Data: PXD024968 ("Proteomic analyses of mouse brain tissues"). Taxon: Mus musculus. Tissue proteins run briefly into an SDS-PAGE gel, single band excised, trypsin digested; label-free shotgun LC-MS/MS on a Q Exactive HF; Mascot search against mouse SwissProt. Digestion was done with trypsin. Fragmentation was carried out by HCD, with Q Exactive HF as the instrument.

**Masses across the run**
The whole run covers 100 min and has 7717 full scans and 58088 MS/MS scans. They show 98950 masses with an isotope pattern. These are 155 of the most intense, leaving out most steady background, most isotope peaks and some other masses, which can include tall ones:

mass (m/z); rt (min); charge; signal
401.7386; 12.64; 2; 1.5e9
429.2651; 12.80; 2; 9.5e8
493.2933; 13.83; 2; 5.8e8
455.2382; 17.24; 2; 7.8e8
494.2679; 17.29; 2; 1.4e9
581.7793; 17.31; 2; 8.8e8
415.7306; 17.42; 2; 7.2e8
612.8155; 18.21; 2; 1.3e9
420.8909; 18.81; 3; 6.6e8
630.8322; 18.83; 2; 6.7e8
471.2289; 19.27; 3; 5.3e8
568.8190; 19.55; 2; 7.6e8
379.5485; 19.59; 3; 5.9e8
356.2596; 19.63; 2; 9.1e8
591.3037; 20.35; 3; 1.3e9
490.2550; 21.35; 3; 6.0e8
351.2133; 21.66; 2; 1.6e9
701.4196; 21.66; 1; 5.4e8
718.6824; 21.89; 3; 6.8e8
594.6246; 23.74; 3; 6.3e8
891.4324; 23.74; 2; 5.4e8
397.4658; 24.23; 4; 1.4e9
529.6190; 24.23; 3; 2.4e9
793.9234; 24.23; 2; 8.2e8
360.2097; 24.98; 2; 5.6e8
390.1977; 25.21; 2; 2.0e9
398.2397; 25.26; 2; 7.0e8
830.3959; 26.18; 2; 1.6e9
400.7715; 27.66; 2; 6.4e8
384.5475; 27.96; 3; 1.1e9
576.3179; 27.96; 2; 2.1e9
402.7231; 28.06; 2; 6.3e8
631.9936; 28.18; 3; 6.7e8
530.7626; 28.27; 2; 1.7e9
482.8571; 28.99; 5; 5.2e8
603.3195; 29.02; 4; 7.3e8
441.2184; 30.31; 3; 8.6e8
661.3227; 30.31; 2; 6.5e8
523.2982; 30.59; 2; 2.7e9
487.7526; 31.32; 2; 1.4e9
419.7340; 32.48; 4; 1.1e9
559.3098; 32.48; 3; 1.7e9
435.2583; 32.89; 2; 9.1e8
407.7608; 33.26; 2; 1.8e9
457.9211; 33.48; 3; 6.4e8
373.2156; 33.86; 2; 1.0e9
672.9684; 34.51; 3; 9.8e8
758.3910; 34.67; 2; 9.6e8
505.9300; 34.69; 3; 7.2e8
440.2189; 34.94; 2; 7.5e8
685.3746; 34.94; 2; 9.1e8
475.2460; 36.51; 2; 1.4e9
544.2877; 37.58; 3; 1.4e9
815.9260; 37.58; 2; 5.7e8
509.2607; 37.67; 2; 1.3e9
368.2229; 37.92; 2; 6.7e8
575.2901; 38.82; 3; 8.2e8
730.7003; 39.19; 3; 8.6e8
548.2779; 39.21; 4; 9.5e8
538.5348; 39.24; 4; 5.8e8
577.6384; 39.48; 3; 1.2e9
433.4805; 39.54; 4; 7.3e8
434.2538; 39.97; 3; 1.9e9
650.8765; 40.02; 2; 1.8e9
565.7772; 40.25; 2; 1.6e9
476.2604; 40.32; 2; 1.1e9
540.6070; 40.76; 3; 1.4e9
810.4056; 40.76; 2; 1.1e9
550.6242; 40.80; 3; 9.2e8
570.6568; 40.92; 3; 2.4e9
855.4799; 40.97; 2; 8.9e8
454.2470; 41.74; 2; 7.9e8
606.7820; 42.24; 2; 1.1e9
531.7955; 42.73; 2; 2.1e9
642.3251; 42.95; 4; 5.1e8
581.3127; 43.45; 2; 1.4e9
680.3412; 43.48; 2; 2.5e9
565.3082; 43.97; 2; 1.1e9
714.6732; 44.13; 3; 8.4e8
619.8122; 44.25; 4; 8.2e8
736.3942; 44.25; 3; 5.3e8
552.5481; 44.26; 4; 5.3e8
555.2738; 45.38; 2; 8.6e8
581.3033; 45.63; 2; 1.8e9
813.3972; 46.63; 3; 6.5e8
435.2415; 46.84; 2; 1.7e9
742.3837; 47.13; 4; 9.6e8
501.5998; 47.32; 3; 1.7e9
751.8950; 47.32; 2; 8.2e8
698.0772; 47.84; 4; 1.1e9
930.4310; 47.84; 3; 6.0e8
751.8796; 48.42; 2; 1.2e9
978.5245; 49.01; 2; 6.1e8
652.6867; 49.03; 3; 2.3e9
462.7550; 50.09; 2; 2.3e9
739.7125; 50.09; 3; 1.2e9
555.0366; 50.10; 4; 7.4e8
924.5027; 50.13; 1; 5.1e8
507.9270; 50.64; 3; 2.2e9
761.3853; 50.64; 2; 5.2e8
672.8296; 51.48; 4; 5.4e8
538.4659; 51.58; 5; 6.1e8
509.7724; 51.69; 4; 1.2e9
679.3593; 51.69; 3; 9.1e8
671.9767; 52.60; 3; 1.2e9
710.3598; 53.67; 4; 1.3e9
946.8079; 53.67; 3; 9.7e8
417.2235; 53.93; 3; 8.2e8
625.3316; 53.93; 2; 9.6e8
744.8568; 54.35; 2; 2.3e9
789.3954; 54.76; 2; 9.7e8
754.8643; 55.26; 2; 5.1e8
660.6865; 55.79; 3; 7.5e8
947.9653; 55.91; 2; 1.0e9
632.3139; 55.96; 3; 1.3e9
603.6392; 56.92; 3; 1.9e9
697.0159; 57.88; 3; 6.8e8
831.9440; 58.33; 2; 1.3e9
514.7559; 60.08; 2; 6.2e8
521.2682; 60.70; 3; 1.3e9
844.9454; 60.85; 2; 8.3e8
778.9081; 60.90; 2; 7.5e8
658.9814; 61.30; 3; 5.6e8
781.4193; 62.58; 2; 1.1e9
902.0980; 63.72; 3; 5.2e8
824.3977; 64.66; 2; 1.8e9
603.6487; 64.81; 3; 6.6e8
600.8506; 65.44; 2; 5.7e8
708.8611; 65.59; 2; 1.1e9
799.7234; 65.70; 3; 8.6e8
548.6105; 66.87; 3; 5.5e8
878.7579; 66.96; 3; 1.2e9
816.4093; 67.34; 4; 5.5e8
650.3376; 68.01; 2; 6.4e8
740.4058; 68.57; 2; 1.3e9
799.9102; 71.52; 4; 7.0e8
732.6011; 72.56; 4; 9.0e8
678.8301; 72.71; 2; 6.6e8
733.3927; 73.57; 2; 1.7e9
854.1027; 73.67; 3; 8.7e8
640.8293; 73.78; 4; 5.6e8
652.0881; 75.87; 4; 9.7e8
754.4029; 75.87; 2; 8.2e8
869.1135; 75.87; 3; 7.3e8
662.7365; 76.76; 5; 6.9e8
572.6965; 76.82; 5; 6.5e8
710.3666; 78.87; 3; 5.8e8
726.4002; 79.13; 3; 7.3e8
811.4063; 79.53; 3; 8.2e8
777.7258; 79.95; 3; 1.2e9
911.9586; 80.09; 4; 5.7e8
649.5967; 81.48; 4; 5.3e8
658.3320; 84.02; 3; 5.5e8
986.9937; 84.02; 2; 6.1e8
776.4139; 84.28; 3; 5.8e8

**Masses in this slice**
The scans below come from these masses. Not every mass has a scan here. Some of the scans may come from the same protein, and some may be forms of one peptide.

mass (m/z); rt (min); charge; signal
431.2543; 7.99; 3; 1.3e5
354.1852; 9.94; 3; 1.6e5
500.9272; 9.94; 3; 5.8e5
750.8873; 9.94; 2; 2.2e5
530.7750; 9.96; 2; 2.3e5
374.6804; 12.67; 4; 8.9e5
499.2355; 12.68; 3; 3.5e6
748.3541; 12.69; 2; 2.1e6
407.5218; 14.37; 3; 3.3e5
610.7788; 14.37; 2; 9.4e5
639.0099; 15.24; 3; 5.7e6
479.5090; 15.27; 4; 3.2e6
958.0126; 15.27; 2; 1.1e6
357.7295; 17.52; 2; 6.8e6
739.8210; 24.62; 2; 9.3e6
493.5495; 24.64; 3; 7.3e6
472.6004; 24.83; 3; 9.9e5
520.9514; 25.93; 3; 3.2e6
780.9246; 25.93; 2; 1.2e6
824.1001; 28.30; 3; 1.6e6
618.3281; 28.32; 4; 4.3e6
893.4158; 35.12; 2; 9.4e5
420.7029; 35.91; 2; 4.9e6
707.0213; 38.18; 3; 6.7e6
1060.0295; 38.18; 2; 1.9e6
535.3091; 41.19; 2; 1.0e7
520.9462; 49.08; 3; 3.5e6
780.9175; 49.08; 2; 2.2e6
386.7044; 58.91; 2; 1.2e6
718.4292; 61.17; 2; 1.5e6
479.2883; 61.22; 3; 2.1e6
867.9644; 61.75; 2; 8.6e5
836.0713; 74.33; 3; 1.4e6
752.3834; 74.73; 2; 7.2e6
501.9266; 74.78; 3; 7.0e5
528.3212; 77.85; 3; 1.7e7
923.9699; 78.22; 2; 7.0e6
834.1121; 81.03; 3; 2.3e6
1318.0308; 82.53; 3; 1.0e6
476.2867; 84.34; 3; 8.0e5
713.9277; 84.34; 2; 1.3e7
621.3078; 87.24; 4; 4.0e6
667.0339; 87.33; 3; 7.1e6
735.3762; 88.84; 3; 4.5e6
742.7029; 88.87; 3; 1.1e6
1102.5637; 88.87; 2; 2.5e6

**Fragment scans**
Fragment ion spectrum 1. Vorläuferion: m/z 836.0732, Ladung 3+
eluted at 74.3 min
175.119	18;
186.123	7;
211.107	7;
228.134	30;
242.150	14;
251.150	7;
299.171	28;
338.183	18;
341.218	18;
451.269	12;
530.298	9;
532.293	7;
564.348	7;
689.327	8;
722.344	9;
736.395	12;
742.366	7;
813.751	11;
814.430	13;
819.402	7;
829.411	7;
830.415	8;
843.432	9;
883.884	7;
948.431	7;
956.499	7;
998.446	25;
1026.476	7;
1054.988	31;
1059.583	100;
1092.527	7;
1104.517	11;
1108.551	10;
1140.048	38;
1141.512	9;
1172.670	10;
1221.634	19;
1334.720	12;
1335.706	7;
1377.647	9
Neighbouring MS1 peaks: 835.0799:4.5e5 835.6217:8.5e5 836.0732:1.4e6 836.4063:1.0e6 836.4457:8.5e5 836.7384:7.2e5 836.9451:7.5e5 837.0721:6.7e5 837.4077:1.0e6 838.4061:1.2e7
Rank 1: VQAVITQMEEVC[Carbamidomethyl]QTIEDNSRR
Confidence: probable
Also possible: none in contention
Assignments: 175.119 -> y1 +R, 532.293 -> y4 +NSR, 1377.647 -> y11, 689.327 -> y11^2, 883.884 -> y14^2 +MEE, 998.446 -> y16^2 +TQ, 1054.988 -> y17^2 +I, 1104.517 -> y18^2 +V, 1140.048 -> y19^2 +A, 228.134 -> b2 +VQ, 299.171 -> b3 +A, 211.107 -> b2-NH3

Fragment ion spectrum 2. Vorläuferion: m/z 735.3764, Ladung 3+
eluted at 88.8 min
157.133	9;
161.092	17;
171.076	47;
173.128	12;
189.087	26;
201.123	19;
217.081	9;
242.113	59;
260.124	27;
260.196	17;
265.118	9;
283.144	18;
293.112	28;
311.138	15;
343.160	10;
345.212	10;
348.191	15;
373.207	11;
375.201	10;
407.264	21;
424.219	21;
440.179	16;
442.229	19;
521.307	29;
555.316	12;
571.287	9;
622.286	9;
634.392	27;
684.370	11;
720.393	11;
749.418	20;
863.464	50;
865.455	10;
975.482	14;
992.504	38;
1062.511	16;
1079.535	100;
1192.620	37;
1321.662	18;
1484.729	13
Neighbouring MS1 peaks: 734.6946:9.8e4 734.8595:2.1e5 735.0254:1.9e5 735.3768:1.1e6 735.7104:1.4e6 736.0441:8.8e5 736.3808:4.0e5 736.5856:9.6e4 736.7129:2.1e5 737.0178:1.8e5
Rank 1: STAISLFYELSENDLNFIK
Confidence: confident
Also possible: none in contention
Assignments: 260.196 -> y2 +IK, 407.264 -> y3 +F, 521.307 -> y4 +N, 634.392 -> y5 +L, 749.418 -> y6 +D, 863.464 -> y7 +N, 992.504 -> y8 +E, 1079.535 -> y9 +S, 1192.620 -> y10 +L, 1321.662 -> y11 +E, 1484.729 -> y12 +Y, 189.087 -> b2 +ST, 260.124 -> b3 +A, 373.207 -> b4 +I, 720.393 -> b7 +SLF, 975.482 -> y8-NH3, 1062.511 -> y9-NH3, 171.076 -> b2-H2O, 242.113 -> b3-H2O, 442.229 -> b5-H2O, 555.316 -> b6-H2O, 161.092 -> a2, 345.212 -> a4, 173.128 -> int IS-CO, 201.123 -> int IS, 217.081 -> int SE, 265.118 -> int YE-CO, 283.144 -> int FY-CO, 293.112 -> int YE, 311.138 -> int FY, 343.160 -> int NDL, 348.191 -> int SLF, 375.201 -> int LNF, 440.179 -> int FYE

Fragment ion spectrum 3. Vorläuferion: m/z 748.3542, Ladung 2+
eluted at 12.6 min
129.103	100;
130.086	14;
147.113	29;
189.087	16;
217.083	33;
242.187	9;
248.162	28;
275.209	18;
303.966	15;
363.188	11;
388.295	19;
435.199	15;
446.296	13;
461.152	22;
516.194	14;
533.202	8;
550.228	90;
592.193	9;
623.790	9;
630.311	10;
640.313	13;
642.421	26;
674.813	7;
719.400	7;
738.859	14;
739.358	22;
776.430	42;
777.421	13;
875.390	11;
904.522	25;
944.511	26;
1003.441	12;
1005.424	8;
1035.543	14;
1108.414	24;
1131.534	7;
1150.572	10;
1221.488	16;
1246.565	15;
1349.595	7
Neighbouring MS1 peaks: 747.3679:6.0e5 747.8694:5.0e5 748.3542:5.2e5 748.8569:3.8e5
Rank 1: SEEDMKGSEDLKK
Confidence: confident
Also possible: none in contention
Assignments: 147.113 -> y1 +K, 275.209 -> y2 +K, 388.295 -> y3 +L, 719.400 -> y6 +SED, 776.430 -> y7 +G, 904.522 -> y8 +K, 1035.543 -> y9 +M, 1150.572 -> y10 +D, 640.313 -> y11^2 +E, 217.083 -> b2 +SE, 461.152 -> b4 +ED, 592.193 -> b5 +M, 1108.414 -> b10, 1221.488 -> b11 +L, 1349.595 -> b12 +K, 129.103 -> y1-H2O, 130.086 -> y1-NH3, 189.087 -> a2, 739.358 -> prec-H2O^2, 242.187 -> int LK
Another precursor seems to contribute: RYDDPEVQKDTK (2+, m/z 747.37): 248.162 -> y2, 363.188 -> y3, 435.199 -> b3, 550.228 -> b4, 875.390 -> b7, 944.511 -> y8

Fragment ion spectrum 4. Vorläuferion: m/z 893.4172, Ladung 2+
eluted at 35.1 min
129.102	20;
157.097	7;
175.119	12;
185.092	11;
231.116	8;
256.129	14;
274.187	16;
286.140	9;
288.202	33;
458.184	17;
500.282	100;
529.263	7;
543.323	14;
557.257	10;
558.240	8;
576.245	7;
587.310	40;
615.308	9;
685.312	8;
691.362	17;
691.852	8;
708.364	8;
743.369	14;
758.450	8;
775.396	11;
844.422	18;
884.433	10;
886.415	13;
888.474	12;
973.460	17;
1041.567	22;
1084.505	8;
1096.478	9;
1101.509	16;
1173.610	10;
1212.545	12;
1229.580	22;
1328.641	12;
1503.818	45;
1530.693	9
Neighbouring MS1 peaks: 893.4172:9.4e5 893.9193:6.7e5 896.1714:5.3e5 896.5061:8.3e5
Rank 1: SPASDVQQETGADPEVR
Confidence: confident
Also possible: none in contention
Assignments: 175.119 -> y1 +R, 274.187 -> y2 +V, 500.282 -> y4 +PE, 615.308 -> y5 +D, 743.369 -> y7 +GA, 844.422 -> y8 +T, 973.460 -> y9 +E, 1101.509 -> y10 +Q, 1229.580 -> y11 +Q, 1328.641 -> y12 +V, 1530.693 -> y14 +SD, 185.092 -> b2 +SP, 256.129 -> b3 +A, 458.184 -> b5 +SD, 557.257 -> b6 +V, 685.312 -> b7 +Q, 1084.505 -> y10-NH3, 1212.545 -> y11-NH3, 157.097 -> a2, 529.263 -> a6

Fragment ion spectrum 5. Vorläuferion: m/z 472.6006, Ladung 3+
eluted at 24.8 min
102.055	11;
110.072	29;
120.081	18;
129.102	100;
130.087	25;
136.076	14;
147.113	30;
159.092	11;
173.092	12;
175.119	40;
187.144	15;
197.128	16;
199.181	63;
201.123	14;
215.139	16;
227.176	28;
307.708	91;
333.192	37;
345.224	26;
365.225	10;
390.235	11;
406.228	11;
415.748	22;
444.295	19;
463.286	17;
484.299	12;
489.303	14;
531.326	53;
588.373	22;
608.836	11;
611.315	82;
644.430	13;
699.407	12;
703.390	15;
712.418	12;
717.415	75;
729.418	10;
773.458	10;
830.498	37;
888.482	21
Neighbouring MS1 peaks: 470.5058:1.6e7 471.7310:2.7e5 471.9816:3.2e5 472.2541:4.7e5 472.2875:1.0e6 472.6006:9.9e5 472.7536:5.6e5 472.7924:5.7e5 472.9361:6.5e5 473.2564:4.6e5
Rank 1: KEAAKDELSVGLR
Confidence: confident
Also possible: none in contention
Assignments: 175.119 -> y1 +R, 345.224 -> y3 +GL, 444.295 -> y4 +V, 531.326 -> y5 +S, 773.458 -> y7 +EL, 888.482 -> y8 +D, 102.055 -> imm E
Another precursor seems to contribute: ILEVVKDK (2+, m/z 472.29): 147.113 -> y1, 227.176 -> b2, 390.235 -> y3, 489.303 -> y4, 588.373 -> y5, 717.415 -> y6, 830.498 -> y7

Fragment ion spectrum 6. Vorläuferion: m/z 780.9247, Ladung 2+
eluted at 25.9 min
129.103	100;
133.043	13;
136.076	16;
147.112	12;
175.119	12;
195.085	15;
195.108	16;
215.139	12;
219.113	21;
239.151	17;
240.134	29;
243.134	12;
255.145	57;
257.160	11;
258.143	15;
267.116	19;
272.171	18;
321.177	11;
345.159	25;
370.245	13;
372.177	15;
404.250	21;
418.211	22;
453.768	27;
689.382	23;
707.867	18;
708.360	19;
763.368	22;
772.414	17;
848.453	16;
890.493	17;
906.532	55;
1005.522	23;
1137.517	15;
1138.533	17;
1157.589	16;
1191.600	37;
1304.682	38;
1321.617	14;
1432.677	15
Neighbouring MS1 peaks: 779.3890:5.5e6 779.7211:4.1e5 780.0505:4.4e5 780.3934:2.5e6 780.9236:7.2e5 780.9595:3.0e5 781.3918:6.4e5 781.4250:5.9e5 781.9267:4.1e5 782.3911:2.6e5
Rank 1: KQLWDTANTVKEK
Confidence: confident
Also possible: none in contention
Assignments: 147.112 -> y1 +K, 404.250 -> y3 +KE, 890.493 -> y8, 1005.522 -> y9 +D, 1191.600 -> y10 +W, 1304.682 -> y11 +L, 257.160 -> b2 +KQ, 370.245 -> b3 +L, 1157.589 -> b10, 707.867 -> b12^2 +KE, 129.103 -> y1-H2O, 258.143 -> y2-H2O, 708.360 -> y12-NH3^2, 239.151 -> b2-H2O, 240.134 -> b2-NH3

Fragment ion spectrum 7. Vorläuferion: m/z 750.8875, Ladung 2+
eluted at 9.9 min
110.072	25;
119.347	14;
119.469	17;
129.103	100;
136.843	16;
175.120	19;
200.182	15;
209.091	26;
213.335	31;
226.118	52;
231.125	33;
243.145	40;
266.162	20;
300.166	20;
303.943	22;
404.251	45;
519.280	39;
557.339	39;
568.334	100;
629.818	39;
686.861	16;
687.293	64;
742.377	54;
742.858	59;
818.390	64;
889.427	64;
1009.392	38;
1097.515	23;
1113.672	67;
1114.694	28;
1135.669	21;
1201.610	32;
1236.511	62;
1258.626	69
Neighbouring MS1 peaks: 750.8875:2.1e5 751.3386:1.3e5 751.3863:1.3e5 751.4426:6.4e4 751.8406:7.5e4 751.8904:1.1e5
Rank 1: NKGPSKAPSDDGSLK
Confidence: probable
Also possible: none in contention
Assignments: 404.251 -> y4, 519.280 -> y5 +D, 818.390 -> y8 +PSD, 889.427 -> y9 +A, 1201.610 -> y12 +PSK, 1258.626 -> y13 +G, 629.818 -> y13^2, 243.145 -> b2 +NK, 300.166 -> b3 +G, 1097.515 -> b11, 129.103 -> y1-H2O, 226.118 -> b2-NH3, 742.377 -> prec-NH3^2

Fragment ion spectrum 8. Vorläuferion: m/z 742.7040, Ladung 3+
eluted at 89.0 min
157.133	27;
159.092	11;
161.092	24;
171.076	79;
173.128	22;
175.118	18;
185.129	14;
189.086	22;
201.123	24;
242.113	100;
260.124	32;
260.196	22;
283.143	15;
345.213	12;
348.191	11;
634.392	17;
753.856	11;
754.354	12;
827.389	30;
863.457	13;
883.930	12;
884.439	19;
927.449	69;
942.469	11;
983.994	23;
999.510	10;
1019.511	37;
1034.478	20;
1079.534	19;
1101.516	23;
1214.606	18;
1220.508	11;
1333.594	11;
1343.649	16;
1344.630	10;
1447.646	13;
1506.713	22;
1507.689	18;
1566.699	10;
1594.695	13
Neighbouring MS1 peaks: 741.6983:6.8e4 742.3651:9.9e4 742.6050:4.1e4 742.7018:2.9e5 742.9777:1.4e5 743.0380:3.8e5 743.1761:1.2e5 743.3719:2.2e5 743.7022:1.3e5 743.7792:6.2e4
Against scan 2, this peptide measures about 21.98 Da heavier. Shared peaks include scan 2's b2, b3, y2, y5, y7 and y9. Shifted by that mass: scan 2's y11 to 1343.649, y12 to 1506.713.
Rank 1: STAISLFYELSENDLNFIK and a sodium ion in place of a proton (+21.982 Da), position not fixed by the fragments
Confidence: probable
Also possible: none in contention
Assignments: 260.196 -> y2 +IK, 634.392 -> y5 +LNF, 863.457 -> y7 +ND, 1079.534 -> y9 +SE, 1343.649 -> y11 +E[Cation:Na]L, 1506.713 -> y12 +Y, 753.856 -> y12^2, 827.389 -> y13^2 +F, 883.930 -> y14^2 +L, 927.449 -> y15^2 +S, 983.994 -> y16^2 +I, 1019.511 -> y17^2 +A, 189.086 -> b2 +ST, 260.124 -> b3 +A, 1034.478 -> b9, 171.076 -> b2-H2O, 242.113 -> b3-H2O, 161.092 -> a2, 157.133 -> int AI-CO, 173.128 -> int IS-CO, 185.129 -> int AI, 201.123 -> int IS, 348.191 -> int SLF, 754.354 -> y12^2+i, 884.439 -> y14^2+i

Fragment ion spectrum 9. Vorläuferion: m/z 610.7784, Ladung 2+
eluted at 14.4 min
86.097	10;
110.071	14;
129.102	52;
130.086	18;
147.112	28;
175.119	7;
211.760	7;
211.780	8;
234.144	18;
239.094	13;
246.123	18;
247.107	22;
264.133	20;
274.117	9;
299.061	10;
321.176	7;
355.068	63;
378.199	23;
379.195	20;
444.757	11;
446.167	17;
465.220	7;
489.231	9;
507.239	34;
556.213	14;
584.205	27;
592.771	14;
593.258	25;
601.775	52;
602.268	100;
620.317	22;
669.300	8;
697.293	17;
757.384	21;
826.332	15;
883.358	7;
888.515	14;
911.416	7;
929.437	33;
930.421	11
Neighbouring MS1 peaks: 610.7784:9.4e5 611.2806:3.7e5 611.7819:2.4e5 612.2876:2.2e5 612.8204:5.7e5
Rank 1: QYGDHLEGSSK
Confidence: confident
Also possible: none in contention
Assignments: 147.112 -> y1 +K, 234.144 -> y2 +S, 321.176 -> y3 +S, 378.199 -> y4 +G, 507.239 -> y5 +E, 620.317 -> y6 +L, 757.384 -> y7 +H, 379.195 -> y7^2, 929.437 -> y9 +GD, 465.220 -> y9^2, 129.102 -> y1-H2O, 130.086 -> y1-NH3, 489.231 -> y5-H2O, 911.416 -> y9-H2O, 274.117 -> b2-H2O, 446.167 -> b4-H2O, 584.205 -> b5-NH3, 697.293 -> b6-NH3, 826.332 -> b7-NH3, 883.358 -> b8-NH3, 264.133 -> a2, 601.775 -> prec-H2O^2, 602.268 -> prec-NH3^2, 86.097 -> imm L/I, 110.071 -> imm H

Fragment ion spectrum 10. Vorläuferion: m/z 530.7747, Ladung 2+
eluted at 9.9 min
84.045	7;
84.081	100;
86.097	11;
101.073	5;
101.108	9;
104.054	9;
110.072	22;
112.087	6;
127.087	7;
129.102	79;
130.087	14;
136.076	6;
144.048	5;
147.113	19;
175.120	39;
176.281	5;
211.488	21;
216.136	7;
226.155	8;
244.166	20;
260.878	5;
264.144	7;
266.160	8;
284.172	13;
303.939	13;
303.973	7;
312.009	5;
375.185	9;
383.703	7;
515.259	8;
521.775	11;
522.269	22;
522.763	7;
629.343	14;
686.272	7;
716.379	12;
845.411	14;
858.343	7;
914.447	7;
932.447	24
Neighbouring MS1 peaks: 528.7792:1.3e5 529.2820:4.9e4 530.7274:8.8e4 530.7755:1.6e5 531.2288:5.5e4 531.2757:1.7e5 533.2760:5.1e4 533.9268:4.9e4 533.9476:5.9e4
Rank 1: KSESPFTHK
Confidence: confident
Also possible: none in contention
Assignments: 147.113 -> y1 +K, 284.172 -> y2 +H, 629.343 -> y5 +PFT, 716.379 -> y6 +S, 845.411 -> y7 +E, 932.447 -> y8 +S, 216.136 -> b2 +KS, 914.447 -> b8, 129.102 -> y1-H2O, 130.087 -> y1-NH3, 266.160 -> y2-H2O, 515.259 -> y4-NH3, 101.108 -> a1, 521.775 -> prec-H2O^2, 522.269 -> prec-NH3^2, 84.045 -> imm E-H2O, 84.081 -> imm K-NH3, 110.072 -> imm H

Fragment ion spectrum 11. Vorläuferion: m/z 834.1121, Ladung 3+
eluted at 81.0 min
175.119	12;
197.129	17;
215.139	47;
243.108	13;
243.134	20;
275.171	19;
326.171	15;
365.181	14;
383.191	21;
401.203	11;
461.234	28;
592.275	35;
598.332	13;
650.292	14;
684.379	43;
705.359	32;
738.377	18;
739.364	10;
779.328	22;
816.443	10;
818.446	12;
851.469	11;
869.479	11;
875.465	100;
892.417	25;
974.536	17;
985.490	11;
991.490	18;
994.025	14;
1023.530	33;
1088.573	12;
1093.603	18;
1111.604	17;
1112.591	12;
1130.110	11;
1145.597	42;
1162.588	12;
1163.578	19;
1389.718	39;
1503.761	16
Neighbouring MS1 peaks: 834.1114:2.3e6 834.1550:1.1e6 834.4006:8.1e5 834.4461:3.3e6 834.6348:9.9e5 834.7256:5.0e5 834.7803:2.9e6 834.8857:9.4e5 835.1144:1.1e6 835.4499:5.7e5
Rank 1: ELTGLGNALKNPFGNVGLLMGEAGK
Confidence: confident
Also possible: none in contention
Assignments: 275.171 -> y3 +AGK, 461.234 -> y5 +GE, 592.275 -> y6 +M, 705.359 -> y7 +L, 818.446 -> y8 +L, 875.465 -> y9 +G, 974.536 -> y10 +V, 1088.573 -> y11 +N, 1145.597 -> y12 +G, 1389.718 -> y14 +PF, 1503.761 -> y15 +N, 994.025 -> y20^2, 243.134 -> b2 +EL, 401.203 -> b4 +TG, 869.479 -> b9, 1111.604 -> b11 +KN, 326.171 -> b3-H2O, 383.191 -> b4-H2O, 738.377 -> b8-H2O, 739.364 -> b8-NH3, 851.469 -> b9-H2O, 1093.603 -> b11-H2O, 215.139 -> a2, 243.108 -> int GNA

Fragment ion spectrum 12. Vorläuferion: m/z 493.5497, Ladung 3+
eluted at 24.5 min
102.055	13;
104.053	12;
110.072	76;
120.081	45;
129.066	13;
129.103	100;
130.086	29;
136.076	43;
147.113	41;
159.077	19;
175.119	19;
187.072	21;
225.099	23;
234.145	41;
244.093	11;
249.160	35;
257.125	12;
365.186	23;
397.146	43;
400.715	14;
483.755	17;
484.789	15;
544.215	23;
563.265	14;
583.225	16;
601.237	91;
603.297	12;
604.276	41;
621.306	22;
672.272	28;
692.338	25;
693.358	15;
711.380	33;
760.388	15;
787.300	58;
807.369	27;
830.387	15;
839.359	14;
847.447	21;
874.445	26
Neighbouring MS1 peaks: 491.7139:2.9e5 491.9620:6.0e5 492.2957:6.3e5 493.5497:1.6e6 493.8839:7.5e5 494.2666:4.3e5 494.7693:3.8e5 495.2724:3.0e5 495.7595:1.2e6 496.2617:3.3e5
Rank 1: HSGDFGADAQGAMSK
Confidence: confident
Also possible: none in contention
Assignments: 147.113 -> y1 +K, 234.145 -> y2 +S, 365.186 -> y3 +M, 621.306 -> y6 +QGA, 692.338 -> y7 +A, 807.369 -> y8 +D, 225.099 -> b2 +HS, 397.146 -> b4 +GD, 544.215 -> b5 +F, 601.237 -> b6 +G, 672.272 -> b7 +A, 787.300 -> b8 +D, 129.103 -> y1-H2O, 130.086 -> y1-NH3, 603.297 -> y6-H2O, 604.276 -> y6-NH3, 583.225 -> b6-H2O, 129.066 -> int GA, 159.077 -> int AD-CO, 187.072 -> int AD, 244.093 -> int GAD, 257.125 -> int AQG, 104.053 -> imm M, 110.072 -> imm H, 120.081 -> imm F

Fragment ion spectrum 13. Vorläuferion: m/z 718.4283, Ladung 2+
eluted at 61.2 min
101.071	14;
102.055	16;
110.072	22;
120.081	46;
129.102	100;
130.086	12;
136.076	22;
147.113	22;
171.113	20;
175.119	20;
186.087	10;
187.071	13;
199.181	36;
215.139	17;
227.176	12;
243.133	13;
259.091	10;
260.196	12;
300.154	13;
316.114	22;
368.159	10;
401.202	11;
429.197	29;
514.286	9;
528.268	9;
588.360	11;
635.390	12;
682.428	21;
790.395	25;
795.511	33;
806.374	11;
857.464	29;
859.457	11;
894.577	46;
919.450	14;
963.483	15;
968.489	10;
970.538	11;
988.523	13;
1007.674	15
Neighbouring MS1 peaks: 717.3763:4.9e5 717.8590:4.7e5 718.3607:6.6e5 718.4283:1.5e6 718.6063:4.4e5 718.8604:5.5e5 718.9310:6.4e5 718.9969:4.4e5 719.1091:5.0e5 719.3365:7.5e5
Rank 1: IGEEIVITAHILK
Confidence: confident
Also possible: none in contention
Assignments: 147.113 -> y1 +K, 260.196 -> y2 +L, 682.428 -> y6, 795.511 -> y7 +I, 894.577 -> y8 +V, 171.113 -> b2 +IG, 300.154 -> b3 +E, 429.197 -> b4 +E, 129.102 -> y1-H2O, 130.086 -> y1-NH3, 401.202 -> a4, 316.114 -> int GEE, 102.055 -> imm E, 110.072 -> imm H

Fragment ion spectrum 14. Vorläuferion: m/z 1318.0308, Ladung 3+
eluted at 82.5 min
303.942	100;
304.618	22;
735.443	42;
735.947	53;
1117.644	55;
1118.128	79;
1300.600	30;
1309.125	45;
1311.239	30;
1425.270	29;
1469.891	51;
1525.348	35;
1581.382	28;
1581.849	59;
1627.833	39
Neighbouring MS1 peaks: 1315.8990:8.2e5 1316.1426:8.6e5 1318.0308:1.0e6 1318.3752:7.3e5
Rank 1: DGSASGTTLLEALDC[Carbamidomethyl]ILPPTR[Deamidated]PTDKPLRLPLQDVYK
Confidence: unlikely
Also possible: DGSASGTTLLEALDC[Carbamidomethyl]ILPPTRPTDKPLRLPLQ[Deamidated]DVYK (unlikely)
Localization is not certain.
Assignments (first sequence): 1469.891 -> y12, 735.443 -> y12^2, 1118.128 -> y19^2, 1311.239 -> y22^2 +C[Carbamidomethyl]IL, 1425.270 -> y24^2 +LD, 1525.348 -> y26^2 +EA, 1581.849 -> y27^2 +L, 735.947 -> y12^2+i

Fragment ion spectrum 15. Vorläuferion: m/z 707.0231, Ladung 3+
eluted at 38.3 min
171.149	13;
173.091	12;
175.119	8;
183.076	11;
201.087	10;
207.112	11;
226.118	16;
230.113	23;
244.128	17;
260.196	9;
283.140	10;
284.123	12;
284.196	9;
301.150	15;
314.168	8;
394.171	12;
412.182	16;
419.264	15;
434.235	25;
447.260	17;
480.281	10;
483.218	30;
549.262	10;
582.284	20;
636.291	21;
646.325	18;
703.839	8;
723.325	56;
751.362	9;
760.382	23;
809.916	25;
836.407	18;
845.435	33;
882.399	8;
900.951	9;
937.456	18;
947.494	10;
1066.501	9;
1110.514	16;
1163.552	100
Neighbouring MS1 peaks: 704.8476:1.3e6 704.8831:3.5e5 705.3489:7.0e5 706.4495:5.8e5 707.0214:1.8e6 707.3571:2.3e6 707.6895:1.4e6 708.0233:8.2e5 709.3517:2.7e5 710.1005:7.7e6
Rank 1: EATQAVLDKPETLSSDASTR
Confidence: confident
Also possible: none in contention
Assignments: 175.119 -> y1 +R, 434.235 -> y4 +AST, 549.262 -> y5 +D, 636.291 -> y6 +S, 723.325 -> y7 +S, 836.407 -> y8 +L, 937.456 -> y9 +T, 1066.501 -> y10 +E, 1163.552 -> y11 +P, 582.284 -> y11^2, 646.325 -> y12^2 +K, 703.839 -> y13^2 +D, 760.382 -> y14^2 +L, 809.916 -> y15^2 +V, 845.435 -> y16^2 +A, 201.087 -> b2 +EA, 900.951 -> y17-NH3^2, 183.076 -> b2-H2O, 284.123 -> b3-H2O, 412.182 -> b4-H2O, 483.218 -> b5-H2O, 173.091 -> a2, 230.113 -> int TQ, 244.128 -> int DK, 283.140 -> int ATQ-H2O, 284.196 -> int AVL, 301.150 -> int ATQ

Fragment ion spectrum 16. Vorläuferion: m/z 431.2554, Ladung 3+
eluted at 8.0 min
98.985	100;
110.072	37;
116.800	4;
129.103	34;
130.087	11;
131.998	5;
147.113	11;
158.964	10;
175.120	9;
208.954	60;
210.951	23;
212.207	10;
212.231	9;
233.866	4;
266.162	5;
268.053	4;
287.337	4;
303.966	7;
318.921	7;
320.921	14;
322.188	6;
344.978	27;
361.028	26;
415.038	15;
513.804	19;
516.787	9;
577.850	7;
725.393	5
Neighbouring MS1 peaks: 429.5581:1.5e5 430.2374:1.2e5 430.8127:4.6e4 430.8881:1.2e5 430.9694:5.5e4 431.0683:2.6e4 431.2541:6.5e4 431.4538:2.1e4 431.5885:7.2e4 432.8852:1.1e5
Rank 1: no reliable match

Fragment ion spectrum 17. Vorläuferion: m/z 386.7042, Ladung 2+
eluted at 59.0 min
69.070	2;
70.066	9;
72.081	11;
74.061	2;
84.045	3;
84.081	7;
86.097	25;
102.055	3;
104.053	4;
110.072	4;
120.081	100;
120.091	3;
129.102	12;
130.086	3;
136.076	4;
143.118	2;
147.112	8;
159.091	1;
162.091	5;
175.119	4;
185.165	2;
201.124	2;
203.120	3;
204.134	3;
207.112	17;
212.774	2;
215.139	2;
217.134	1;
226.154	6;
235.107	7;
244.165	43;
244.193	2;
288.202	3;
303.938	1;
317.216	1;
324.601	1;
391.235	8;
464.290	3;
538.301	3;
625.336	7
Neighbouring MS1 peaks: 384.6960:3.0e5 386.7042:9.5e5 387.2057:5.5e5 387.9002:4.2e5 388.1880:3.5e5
Rank 1: none found

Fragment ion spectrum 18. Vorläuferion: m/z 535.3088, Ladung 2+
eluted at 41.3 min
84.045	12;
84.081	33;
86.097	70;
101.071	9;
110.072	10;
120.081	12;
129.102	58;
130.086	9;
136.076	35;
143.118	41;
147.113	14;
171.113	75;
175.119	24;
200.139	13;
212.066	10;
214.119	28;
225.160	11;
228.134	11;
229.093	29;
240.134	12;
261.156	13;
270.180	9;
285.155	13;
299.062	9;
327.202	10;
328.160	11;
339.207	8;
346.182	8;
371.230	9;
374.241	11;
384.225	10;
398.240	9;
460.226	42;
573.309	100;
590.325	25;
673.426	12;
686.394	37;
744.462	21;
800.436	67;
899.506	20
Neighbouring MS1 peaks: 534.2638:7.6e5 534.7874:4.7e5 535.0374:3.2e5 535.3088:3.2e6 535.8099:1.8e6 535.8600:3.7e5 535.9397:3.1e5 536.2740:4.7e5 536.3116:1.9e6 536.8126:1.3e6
Rank 1: VAVNILNNGR
Confidence: confident
Also possible: none in contention
Assignments: 175.119 -> y1 +R, 346.182 -> y3 +NG, 460.226 -> y4 +N, 573.309 -> y5 +L, 686.394 -> y6 +I, 800.436 -> y7 +N, 899.506 -> y8 +V, 171.113 -> b2 +VA, 270.180 -> b3 +V, 384.225 -> b4 +N, 143.118 -> a2, 200.139 -> int NI-CO, 214.119 -> int VN, 228.134 -> int NI, 229.093 -> int NN, 285.155 -> int AVN, 327.202 -> int VNI, 398.240 -> int AVNI, 86.097 -> imm L/I

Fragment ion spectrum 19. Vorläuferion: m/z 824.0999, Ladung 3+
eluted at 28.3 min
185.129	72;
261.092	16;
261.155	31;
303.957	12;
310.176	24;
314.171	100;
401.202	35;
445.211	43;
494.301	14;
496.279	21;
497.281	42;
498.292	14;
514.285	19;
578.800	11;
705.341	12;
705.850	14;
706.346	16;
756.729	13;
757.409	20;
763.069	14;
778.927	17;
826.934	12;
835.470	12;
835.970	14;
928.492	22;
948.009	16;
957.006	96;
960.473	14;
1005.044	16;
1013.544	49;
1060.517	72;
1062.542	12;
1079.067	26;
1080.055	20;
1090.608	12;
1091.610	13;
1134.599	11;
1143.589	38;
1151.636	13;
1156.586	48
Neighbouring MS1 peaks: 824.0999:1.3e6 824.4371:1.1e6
Rank 1: AIEMLGGELGSKKPVHPNDHVNK
Confidence: confident
Also possible: none in contention
Assignments: 261.155 -> y2 +NK, 497.281 -> y4 +HV, 960.473 -> y8, 1156.586 -> y10 +PV, 578.800 -> y10^2, 778.927 -> y14^2, 835.470 -> y15^2 +L, 928.492 -> y17^2 +GE, 957.006 -> y18^2 +G, 1013.544 -> y19^2 +L, 1079.067 -> y20^2 +M, 1143.589 -> y21^2 +E, 185.129 -> b2 +AI, 314.171 -> b3 +E, 445.211 -> b4 +M, 948.009 -> y18-H2O^2, 1005.044 -> y19-NH3^2, 1134.599 -> y21-H2O^2, 261.092 -> int EM, 835.970 -> y15^2+i

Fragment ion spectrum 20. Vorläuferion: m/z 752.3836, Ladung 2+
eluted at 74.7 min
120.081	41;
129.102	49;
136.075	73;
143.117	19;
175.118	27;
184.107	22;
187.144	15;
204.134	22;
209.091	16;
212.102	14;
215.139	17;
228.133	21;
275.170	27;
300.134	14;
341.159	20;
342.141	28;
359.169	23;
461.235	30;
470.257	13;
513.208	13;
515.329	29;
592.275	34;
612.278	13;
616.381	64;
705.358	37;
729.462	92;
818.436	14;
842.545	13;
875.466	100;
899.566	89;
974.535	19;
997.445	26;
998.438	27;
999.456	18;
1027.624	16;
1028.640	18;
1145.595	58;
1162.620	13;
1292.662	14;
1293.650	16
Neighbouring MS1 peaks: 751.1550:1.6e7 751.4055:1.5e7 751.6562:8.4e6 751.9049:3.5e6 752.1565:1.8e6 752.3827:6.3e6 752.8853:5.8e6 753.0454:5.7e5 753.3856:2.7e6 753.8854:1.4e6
Against scan 11, the neutral mass is about 996.56 Da lighter. Shared peaks include that scan's y3, y5, y6, y7, y8, y9, y10 and y12.
Rank 1: NPFGNVGLLMGEAGK
Confidence: confident
Also possible: none in contention
Assignments: 204.134 -> y2 +GK, 275.170 -> y3 +A, 461.235 -> y5 +GE, 592.275 -> y6 +M, 705.358 -> y7 +L, 818.436 -> y8 +L, 875.466 -> y9 +G, 974.535 -> y10 +V, 1145.595 -> y12 +GN, 1292.662 -> y13 +F, 212.102 -> b2 +NP, 359.169 -> b3 +F, 129.102 -> y1-H2O, 341.159 -> b3-H2O, 342.141 -> b3-NH3, 513.208 -> b5-NH3, 612.278 -> b6-NH3, 184.107 -> a2, 120.081 -> imm F

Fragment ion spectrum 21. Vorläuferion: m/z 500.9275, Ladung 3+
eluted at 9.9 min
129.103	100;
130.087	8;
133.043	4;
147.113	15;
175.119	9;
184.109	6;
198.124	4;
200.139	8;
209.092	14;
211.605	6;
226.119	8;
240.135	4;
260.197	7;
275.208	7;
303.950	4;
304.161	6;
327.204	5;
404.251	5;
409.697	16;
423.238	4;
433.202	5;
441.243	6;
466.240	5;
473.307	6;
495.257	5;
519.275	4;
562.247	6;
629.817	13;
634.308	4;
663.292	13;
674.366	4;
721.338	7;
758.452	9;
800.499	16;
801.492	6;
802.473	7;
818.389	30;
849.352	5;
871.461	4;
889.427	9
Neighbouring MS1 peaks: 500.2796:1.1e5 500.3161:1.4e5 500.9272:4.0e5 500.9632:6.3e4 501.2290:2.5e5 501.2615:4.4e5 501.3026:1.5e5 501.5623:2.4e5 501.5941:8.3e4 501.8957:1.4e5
The same neutral mass as scan 7, at another charge and at about the same time. Shared peaks include that scan's y4, y5, y8, y9 and y13^2.
Rank 1: NKGPSKAPSDDGSLK
Confidence: confident
Also possible: none in contention
Assignments: 147.113 -> y1 +K, 260.197 -> y2 +L, 404.251 -> y4 +GS, 519.275 -> y5 +D, 634.308 -> y6 +D, 721.338 -> y7 +S, 818.389 -> y8 +P, 409.697 -> y8^2, 889.427 -> y9 +A, 629.817 -> y13^2, 129.103 -> y1-H2O, 130.087 -> y1-NH3, 226.119 -> b2-NH3, 466.240 -> b5-H2O, 495.257 -> prec-NH3^3

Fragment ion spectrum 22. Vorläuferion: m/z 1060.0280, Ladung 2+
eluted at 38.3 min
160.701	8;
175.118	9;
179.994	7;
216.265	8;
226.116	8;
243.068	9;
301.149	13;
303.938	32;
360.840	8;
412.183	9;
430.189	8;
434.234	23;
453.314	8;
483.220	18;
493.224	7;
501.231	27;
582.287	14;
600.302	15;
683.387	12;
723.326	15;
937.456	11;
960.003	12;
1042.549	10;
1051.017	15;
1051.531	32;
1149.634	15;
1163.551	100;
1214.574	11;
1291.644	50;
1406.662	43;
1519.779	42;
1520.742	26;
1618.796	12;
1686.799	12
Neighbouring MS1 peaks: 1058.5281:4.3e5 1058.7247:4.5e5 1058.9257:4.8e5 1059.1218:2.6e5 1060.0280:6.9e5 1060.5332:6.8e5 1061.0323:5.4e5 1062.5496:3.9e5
The same neutral mass as scan 15, at another charge and at about the same time. Recurring here: scan 15's y1, y4, y7, y9, y11 and y11^2.
Rank 1: EATQAVLDKPETLSSDASTR
Confidence: confident
Also possible: none in contention
Assignments: 175.118 -> y1 +R, 434.234 -> y4 +AST, 723.326 -> y7 +SSD, 937.456 -> y9 +TL, 1163.551 -> y11 +PE, 582.287 -> y11^2, 1291.644 -> y12 +K, 1406.662 -> y13 +D, 1519.779 -> y14 +L, 960.003 -> y18^2, 430.189 -> b4, 501.231 -> b5 +A, 600.302 -> b6 +V, 412.183 -> b4-H2O, 483.220 -> b5-H2O, 1051.017 -> prec-H2O^2, 1051.531 -> prec-NH3^2, 301.149 -> int ATQ

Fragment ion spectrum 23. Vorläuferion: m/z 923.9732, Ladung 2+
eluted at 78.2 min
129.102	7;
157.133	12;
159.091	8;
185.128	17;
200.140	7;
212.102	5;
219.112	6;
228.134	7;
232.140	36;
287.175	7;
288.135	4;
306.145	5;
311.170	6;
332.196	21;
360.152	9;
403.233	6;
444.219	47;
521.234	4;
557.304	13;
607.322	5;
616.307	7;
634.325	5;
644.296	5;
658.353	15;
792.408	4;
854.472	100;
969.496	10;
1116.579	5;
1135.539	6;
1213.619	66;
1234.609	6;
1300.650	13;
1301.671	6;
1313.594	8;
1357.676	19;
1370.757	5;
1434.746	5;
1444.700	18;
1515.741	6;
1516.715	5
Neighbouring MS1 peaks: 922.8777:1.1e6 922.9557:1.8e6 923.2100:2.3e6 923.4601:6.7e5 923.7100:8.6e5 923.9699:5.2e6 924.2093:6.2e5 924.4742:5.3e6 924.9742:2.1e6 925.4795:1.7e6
Rank 1: AIFASGSPFDPVTLPDGR
Confidence: confident
Also possible: none in contention
Assignments: 232.140 -> y2 +GR, 444.219 -> y4 +PD, 557.304 -> y5 +L, 658.353 -> y6 +T, 854.472 -> y8 +PV, 969.496 -> y9 +D, 1213.619 -> y11 +PF, 1300.650 -> y12 +S, 1357.676 -> y13 +G, 1444.700 -> y14 +S, 1515.741 -> y15 +A, 185.128 -> b2 +AI, 332.196 -> b3 +F, 403.233 -> b4 +A, 634.325 -> b7 +SGS, 616.307 -> b7-H2O, 157.133 -> a2, 219.112 -> int FA, 288.135 -> int FAS-H2O, 306.145 -> int FAS

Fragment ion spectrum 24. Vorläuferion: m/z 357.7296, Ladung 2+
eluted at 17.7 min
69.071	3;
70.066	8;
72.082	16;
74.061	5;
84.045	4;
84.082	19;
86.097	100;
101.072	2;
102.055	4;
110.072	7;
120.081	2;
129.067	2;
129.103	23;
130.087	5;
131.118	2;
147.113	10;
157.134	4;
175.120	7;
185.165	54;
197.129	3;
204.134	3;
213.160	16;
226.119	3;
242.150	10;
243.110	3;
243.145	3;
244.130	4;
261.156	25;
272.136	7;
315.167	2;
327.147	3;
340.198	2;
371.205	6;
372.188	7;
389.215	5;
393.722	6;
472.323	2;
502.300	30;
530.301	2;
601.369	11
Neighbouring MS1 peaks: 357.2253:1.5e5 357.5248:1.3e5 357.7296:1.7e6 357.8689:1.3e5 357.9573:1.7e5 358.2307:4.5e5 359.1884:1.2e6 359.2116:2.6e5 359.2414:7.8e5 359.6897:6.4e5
Rank 1: LVGQLGK
Confidence: possible
Also possible: none in contention
Assignments: 147.113 -> y1 +K, 204.134 -> y2 +G, 502.300 -> y5 +GQL, 601.369 -> y6 +V, 213.160 -> b2 +LV, 129.103 -> y1-H2O, 130.087 -> y1-NH3, 185.165 -> a2, 242.150 -> int QL, 72.082 -> imm V, 84.045 -> imm Q-NH3, 84.082 -> imm K-NH3, 86.097 -> imm L/I, 101.072 -> imm Q

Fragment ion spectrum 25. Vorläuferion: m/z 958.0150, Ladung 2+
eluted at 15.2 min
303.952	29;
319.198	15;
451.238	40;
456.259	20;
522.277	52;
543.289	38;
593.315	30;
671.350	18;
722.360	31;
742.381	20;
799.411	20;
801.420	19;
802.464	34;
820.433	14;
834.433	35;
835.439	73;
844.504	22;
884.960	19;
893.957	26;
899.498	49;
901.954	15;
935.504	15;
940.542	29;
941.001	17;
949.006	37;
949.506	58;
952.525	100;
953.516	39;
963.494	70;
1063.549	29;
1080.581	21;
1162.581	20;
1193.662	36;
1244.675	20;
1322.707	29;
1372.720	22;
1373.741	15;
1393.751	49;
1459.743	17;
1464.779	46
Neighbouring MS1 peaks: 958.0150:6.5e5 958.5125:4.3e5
Rank 1: KGQHAAEIQPLAQSHATK
Confidence: confident
Also possible: none in contention
Assignments: 319.198 -> y3 +ATK, 456.259 -> y4 +H, 543.289 -> y5 +S, 671.350 -> y6 +Q, 742.381 -> y7 +A, 952.525 -> y9 +PL, 1080.581 -> y10 +Q, 1193.662 -> y11 +I, 1322.707 -> y12 +E, 1393.751 -> y13 +A, 1464.779 -> y14 +A, 801.420 -> y15^2 +H, 893.957 -> y17^2 +GQ, 451.238 -> b4, 522.277 -> b5 +A, 593.315 -> b6 +A, 722.360 -> b7 +E, 835.439 -> b8 +I, 963.494 -> b9 +Q, 1244.675 -> b12 +PLA, 1372.720 -> b13 +Q, 1459.743 -> b14 +S, 834.433 -> b16^2 +HA, 884.960 -> b17^2 +T, 935.504 -> y9-NH3, 1063.549 -> y10-NH3, 949.006 -> prec-H2O^2, 949.506 -> prec-NH3^2

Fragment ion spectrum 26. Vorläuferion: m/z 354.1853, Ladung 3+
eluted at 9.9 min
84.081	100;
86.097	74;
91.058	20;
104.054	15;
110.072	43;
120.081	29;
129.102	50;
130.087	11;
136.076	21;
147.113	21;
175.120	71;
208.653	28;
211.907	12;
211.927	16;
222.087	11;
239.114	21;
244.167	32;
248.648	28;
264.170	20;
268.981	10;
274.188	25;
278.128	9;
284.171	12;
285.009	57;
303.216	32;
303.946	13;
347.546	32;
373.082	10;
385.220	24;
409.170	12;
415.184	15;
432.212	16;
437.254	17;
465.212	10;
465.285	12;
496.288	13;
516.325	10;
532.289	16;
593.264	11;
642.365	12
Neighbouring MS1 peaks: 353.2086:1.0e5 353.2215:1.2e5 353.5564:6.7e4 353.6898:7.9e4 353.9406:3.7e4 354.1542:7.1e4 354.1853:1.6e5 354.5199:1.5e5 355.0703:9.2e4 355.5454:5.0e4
Rank 1: KSESPFTHK
Confidence: confident
Also possible: none in contention
Assignments: 147.113 -> y1 +K, 284.171 -> y2 +H, 385.220 -> y3 +T, 532.289 -> y4 +F, 432.212 -> b4, 129.102 -> y1-H2O, 130.087 -> y1-NH3, 415.184 -> b4-NH3, 84.081 -> imm K-NH3, 110.072 -> imm H, 120.081 -> imm F

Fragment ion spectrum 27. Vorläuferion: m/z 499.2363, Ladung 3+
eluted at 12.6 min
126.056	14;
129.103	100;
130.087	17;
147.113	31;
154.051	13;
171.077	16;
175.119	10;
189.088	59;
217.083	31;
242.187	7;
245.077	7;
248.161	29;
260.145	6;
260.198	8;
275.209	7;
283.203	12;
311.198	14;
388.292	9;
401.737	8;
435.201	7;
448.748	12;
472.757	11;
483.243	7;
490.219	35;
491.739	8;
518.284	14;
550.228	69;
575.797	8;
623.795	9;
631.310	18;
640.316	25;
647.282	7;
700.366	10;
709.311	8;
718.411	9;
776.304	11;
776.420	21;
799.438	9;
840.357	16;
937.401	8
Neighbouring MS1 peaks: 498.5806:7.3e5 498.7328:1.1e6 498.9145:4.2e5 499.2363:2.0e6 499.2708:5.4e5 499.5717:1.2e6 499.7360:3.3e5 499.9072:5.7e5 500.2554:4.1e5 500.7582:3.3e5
Same neutral mass as scan 3, in a different charge state and at about the same time. The peaks in common include scan 3's b2, y1, y2, y3, y7 and y11^2.
Rank 1: SEEDMKGSEDLKK
Confidence: confident
Also possible: none in contention
Assignments: 147.113 -> y1 +K, 275.209 -> y2 +K, 388.292 -> y3 +L, 776.420 -> y7, 518.284 -> y9^2 +MK, 575.797 -> y10^2 +D, 640.316 -> y11^2 +E, 217.083 -> b2 +SE, 129.103 -> y1-H2O, 130.087 -> y1-NH3, 631.310 -> y11-H2O^2, 189.088 -> a2
Another precursor seems to contribute: RYDDPEVQKDTK (3+, m/z 498.58): 248.161 -> y2, 435.201 -> b3, 550.228 -> b4, 647.282 -> b5, 718.411 -> y6

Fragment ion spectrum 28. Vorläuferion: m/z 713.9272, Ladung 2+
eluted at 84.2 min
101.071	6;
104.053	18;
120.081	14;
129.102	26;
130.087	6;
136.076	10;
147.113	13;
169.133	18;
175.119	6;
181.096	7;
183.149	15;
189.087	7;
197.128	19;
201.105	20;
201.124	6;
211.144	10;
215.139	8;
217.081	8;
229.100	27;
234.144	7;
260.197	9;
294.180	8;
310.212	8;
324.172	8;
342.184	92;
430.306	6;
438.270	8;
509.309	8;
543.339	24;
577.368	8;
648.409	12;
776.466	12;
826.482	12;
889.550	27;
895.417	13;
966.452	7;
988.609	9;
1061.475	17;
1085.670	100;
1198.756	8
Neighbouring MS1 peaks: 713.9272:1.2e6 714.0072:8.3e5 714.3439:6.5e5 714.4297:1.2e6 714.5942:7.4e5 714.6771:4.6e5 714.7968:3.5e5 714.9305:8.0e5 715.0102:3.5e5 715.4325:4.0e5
Rank 1: MPIPVIQAFGILK
Confidence: confident
Also possible: none in contention
Assignments: 147.113 -> y1 +K, 260.197 -> y2 +L, 430.306 -> y4 +GI, 577.368 -> y5 +F, 648.409 -> y6 +A, 776.466 -> y7 +Q, 889.550 -> y8 +I, 1085.670 -> y10 +PV, 543.339 -> y10^2, 1198.756 -> y11 +I, 229.100 -> b2 +MP, 342.184 -> b3 +I, 129.102 -> y1-H2O, 130.087 -> y1-NH3, 324.172 -> b3-H2O, 201.105 -> a2, 169.133 -> int PV-CO, 183.149 -> int PI-CO, 197.128 -> int PV, 211.144 -> int PI, 310.212 -> int IPV, 438.270 -> int PVIQ, 509.309 -> int PVIQA, 101.071 -> imm Q, 104.053 -> imm M, 120.081 -> imm F

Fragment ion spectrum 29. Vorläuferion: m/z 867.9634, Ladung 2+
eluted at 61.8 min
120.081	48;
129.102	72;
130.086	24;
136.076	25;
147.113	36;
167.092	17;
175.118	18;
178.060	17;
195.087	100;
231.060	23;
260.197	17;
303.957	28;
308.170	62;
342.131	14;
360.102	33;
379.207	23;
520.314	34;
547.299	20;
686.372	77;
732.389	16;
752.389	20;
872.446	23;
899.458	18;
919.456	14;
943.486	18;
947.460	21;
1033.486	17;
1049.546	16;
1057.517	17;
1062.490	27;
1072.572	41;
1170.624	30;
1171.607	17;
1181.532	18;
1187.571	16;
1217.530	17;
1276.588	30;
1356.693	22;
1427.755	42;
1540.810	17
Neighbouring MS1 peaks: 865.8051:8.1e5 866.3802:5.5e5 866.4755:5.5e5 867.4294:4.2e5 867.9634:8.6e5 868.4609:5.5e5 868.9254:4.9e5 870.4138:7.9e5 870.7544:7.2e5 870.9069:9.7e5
Rank 1: GHIASVLNAWPEDVVK
Confidence: confident
Also possible: none in contention
Assignments: 147.113 -> y1 +K, 686.372 -> y6, 872.446 -> y7 +W, 943.486 -> y8 +A, 1057.517 -> y9 +N, 1170.624 -> y10 +L, 1356.693 -> y12 +SV, 1427.755 -> y13 +A, 1540.810 -> y14 +I, 195.087 -> b2 +GH, 308.170 -> b3 +I, 379.207 -> b4 +A, 1049.546 -> b10, 129.102 -> y1-H2O, 130.086 -> y1-NH3, 547.299 -> b6-H2O, 167.092 -> a2, 342.131 -> int PED

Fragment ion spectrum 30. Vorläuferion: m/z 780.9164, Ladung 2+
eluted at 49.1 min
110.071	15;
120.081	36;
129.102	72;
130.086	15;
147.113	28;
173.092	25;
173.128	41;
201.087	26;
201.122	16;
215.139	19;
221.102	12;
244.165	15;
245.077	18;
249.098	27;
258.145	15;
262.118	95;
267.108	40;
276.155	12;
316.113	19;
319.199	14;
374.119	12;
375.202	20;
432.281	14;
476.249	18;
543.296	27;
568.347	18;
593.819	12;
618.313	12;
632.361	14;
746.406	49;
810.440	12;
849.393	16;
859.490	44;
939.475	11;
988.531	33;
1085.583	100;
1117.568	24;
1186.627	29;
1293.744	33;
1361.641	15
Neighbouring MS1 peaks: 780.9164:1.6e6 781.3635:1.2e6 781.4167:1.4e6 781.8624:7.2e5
Rank 1: FNITPEIKNDIEK
Confidence: confident
Also possible: none in contention
Assignments: 147.113 -> y1 +K, 276.155 -> y2 +E, 618.313 -> y5 +NDI, 746.406 -> y6 +K, 859.490 -> y7 +I, 988.531 -> y8 +E, 1085.583 -> y9 +P, 543.296 -> y9^2, 1186.627 -> y10 +T, 593.819 -> y10^2, 262.118 -> b2 +FN, 375.202 -> b3 +I, 476.249 -> b4 +T, 129.102 -> y1-H2O, 130.086 -> y1-NH3, 258.145 -> y2-H2O, 215.139 -> int IT, 120.081 -> imm F

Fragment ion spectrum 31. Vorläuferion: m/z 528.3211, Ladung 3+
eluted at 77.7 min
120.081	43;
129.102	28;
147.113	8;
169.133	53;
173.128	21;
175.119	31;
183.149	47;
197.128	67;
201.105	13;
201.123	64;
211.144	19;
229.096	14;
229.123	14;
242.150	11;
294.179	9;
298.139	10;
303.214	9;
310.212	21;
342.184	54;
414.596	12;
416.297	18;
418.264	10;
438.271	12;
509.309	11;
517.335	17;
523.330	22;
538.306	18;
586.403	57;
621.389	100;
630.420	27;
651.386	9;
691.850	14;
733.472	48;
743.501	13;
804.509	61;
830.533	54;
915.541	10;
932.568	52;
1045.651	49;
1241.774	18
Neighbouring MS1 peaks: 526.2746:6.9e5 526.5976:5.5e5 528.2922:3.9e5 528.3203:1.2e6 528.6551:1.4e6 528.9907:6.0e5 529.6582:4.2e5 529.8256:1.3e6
Against scan 28, the neutral mass is about 156.10 Da heavier. Recurring here: that scan's b3. Moved by the same mass: that scan's y1 to 303.214 (y2 here), y2 to 416.297 (y3 here), y4 to 586.403 (y5 here), y5 to 733.472 (y6 here), y6 to 804.509 (y7 here).
Rank 1: MPIPVIQAFGILKR
Confidence: confident
Also possible: none in contention
Assignments: 175.119 -> y1 +R, 303.214 -> y2 +K, 416.297 -> y3 +L, 586.403 -> y5 +GI, 733.472 -> y6 +F, 804.509 -> y7 +A, 932.568 -> y8 +Q, 1045.651 -> y9 +I, 523.330 -> y9^2, 1241.774 -> y11 +PV, 621.389 -> y11^2, 414.596 -> y11^3, 342.184 -> b3 +MPI, 538.306 -> b5 +PV, 651.386 -> b6 +I, 915.541 -> y8-NH3, 201.105 -> a2, 169.133 -> int PV-CO, 183.149 -> int PI-CO, 197.128 -> int PV, 211.144 -> int PI, 242.150 -> int IQ, 310.212 -> int IPV, 438.271 -> int PVIQ, 509.309 -> int PVIQA, 120.081 -> imm F

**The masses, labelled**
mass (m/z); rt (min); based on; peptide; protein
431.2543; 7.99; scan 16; unknown; -
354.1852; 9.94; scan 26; KSESPFTHK; Nexn
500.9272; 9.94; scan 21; NKGPSKAPSDDGSLK; Myo18a
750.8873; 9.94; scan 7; NKGPSKAPSDDGSLK; Myo18a
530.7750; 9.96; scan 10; KSESPFTHK; Nexn
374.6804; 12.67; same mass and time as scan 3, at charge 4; SEEDMKGSEDLKK; Mb
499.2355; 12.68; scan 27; SEEDMKGSEDLKK; Mb
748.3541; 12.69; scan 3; SEEDMKGSEDLKK; Mb
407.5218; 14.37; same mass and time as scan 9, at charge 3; QYGDHLEGSSK; Trim54
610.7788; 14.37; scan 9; QYGDHLEGSSK; Trim54
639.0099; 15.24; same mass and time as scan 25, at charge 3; KGQHAAEIQPLAQSHATK; Mb
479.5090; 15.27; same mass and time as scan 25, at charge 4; KGQHAAEIQPLAQSHATK; Mb
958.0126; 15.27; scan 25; KGQHAAEIQPLAQSHATK; Mb
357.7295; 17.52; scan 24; LVGQLGK (uncertain); Acacb, if the peptide is right
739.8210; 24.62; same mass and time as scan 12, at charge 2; HSGDFGADAQGAMSK; Mb
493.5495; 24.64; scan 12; HSGDFGADAQGAMSK; Mb
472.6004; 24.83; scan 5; KEAAKDELSVGLR; Myo18a
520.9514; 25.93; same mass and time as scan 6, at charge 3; KQLWDTANTVKEK; Gys1
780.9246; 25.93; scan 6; KQLWDTANTVKEK; Gys1
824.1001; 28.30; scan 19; AIEMLGGELGSKKPVHPNDHVNK; Fh
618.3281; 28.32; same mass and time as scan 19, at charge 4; AIEMLGGELGSKKPVHPNDHVNK; Fh
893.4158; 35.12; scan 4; SPASDVQQETGADPEVR; Myo18a
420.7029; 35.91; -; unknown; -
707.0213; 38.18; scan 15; EATQAVLDKPETLSSDASTR; Acadvl
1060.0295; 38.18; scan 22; EATQAVLDKPETLSSDASTR; Acadvl
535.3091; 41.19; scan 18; VAVNILNNGR; Acadvl
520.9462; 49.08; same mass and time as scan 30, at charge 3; FNITPEIKNDIEK; Crat
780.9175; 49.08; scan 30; FNITPEIKNDIEK; Crat
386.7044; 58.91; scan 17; unknown; -
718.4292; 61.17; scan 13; IGEEIVITAHILK; Acot13
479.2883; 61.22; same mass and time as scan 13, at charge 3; IGEEIVITAHILK; Acot13
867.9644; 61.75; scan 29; GHIASVLNAWPEDVVK; Me1
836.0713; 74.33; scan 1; VQAVITQMEEVC[Carbamidomethyl]QTIEDNSRR; Trim54
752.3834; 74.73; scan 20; NPFGNVGLLMGEAGK; Acadvl
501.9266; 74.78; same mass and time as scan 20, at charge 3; NPFGNVGLLMGEAGK; Acadvl
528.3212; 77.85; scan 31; MPIPVIQAFGILKR; Fh
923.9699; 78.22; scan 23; AIFASGSPFDPVTLPDGR; Me1
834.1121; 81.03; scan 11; ELTGLGNALKNPFGNVGLLMGEAGK; Acadvl
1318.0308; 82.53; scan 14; DGSASGTTLLEALDC[Carbamidomethyl]ILPPTR[Deamidated]PTDKPLRLPLQDVYK (only a guess); Eef1a1, if the peptide is right
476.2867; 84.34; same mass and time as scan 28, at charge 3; MPIPVIQAFGILK; Fh
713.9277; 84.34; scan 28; MPIPVIQAFGILK; Fh
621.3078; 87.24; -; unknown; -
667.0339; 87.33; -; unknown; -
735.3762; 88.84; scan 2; STAISLFYELSENDLNFIK; Eef2
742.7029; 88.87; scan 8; STAISLFYELSENDLNFIK with a sodium ion in place of a proton (+21.982 Da) (unlocalised); Eef2
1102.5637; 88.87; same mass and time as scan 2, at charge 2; STAISLFYELSENDLNFIK; Eef2

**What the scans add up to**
- Scans 1 and 9: 2 peptides of Tripartite motif-containing protein 54 (Trim54, Q9ERP3). These scans cover residues 188-208 and 252-262 of its 366 residues.
- Scans 3, 12, 25 and 27: 3 peptides of Myoglobin (Mb, P04247). These scans cover residues 52-64, 80-97 and 120-134 of its 154 residues.
- Scans 4, 5, 7 and 21: 3 peptides of Unconventional myosin-XVIIIa (Myo18a, A0A4Y5WWJ7). These scans cover residues 161-173, 262-278 and 1957-1971 of its 2409 residues.
- Scans 11, 15, 18, 20 and 22: 4 peptides of Very long-chain specific acyl-CoA dehydrogenase, mitochondrial (Acadvl, P50544). These scans cover residues 44-63, 333-342 and 484-508 of its 656 residues.
- Scans 19, 28 and 31: 3 peptides of Fumarate hydratase, mitochondrial (Fh, P97807). These scans cover residues 85-98 and 158-180 of its 507 residues.
- Scans 23 and 29: 2 peptides of NADP-dependent malic enzyme (Me1, P06801). These scans cover residues 131-146 and 428-445 of its 572 residues.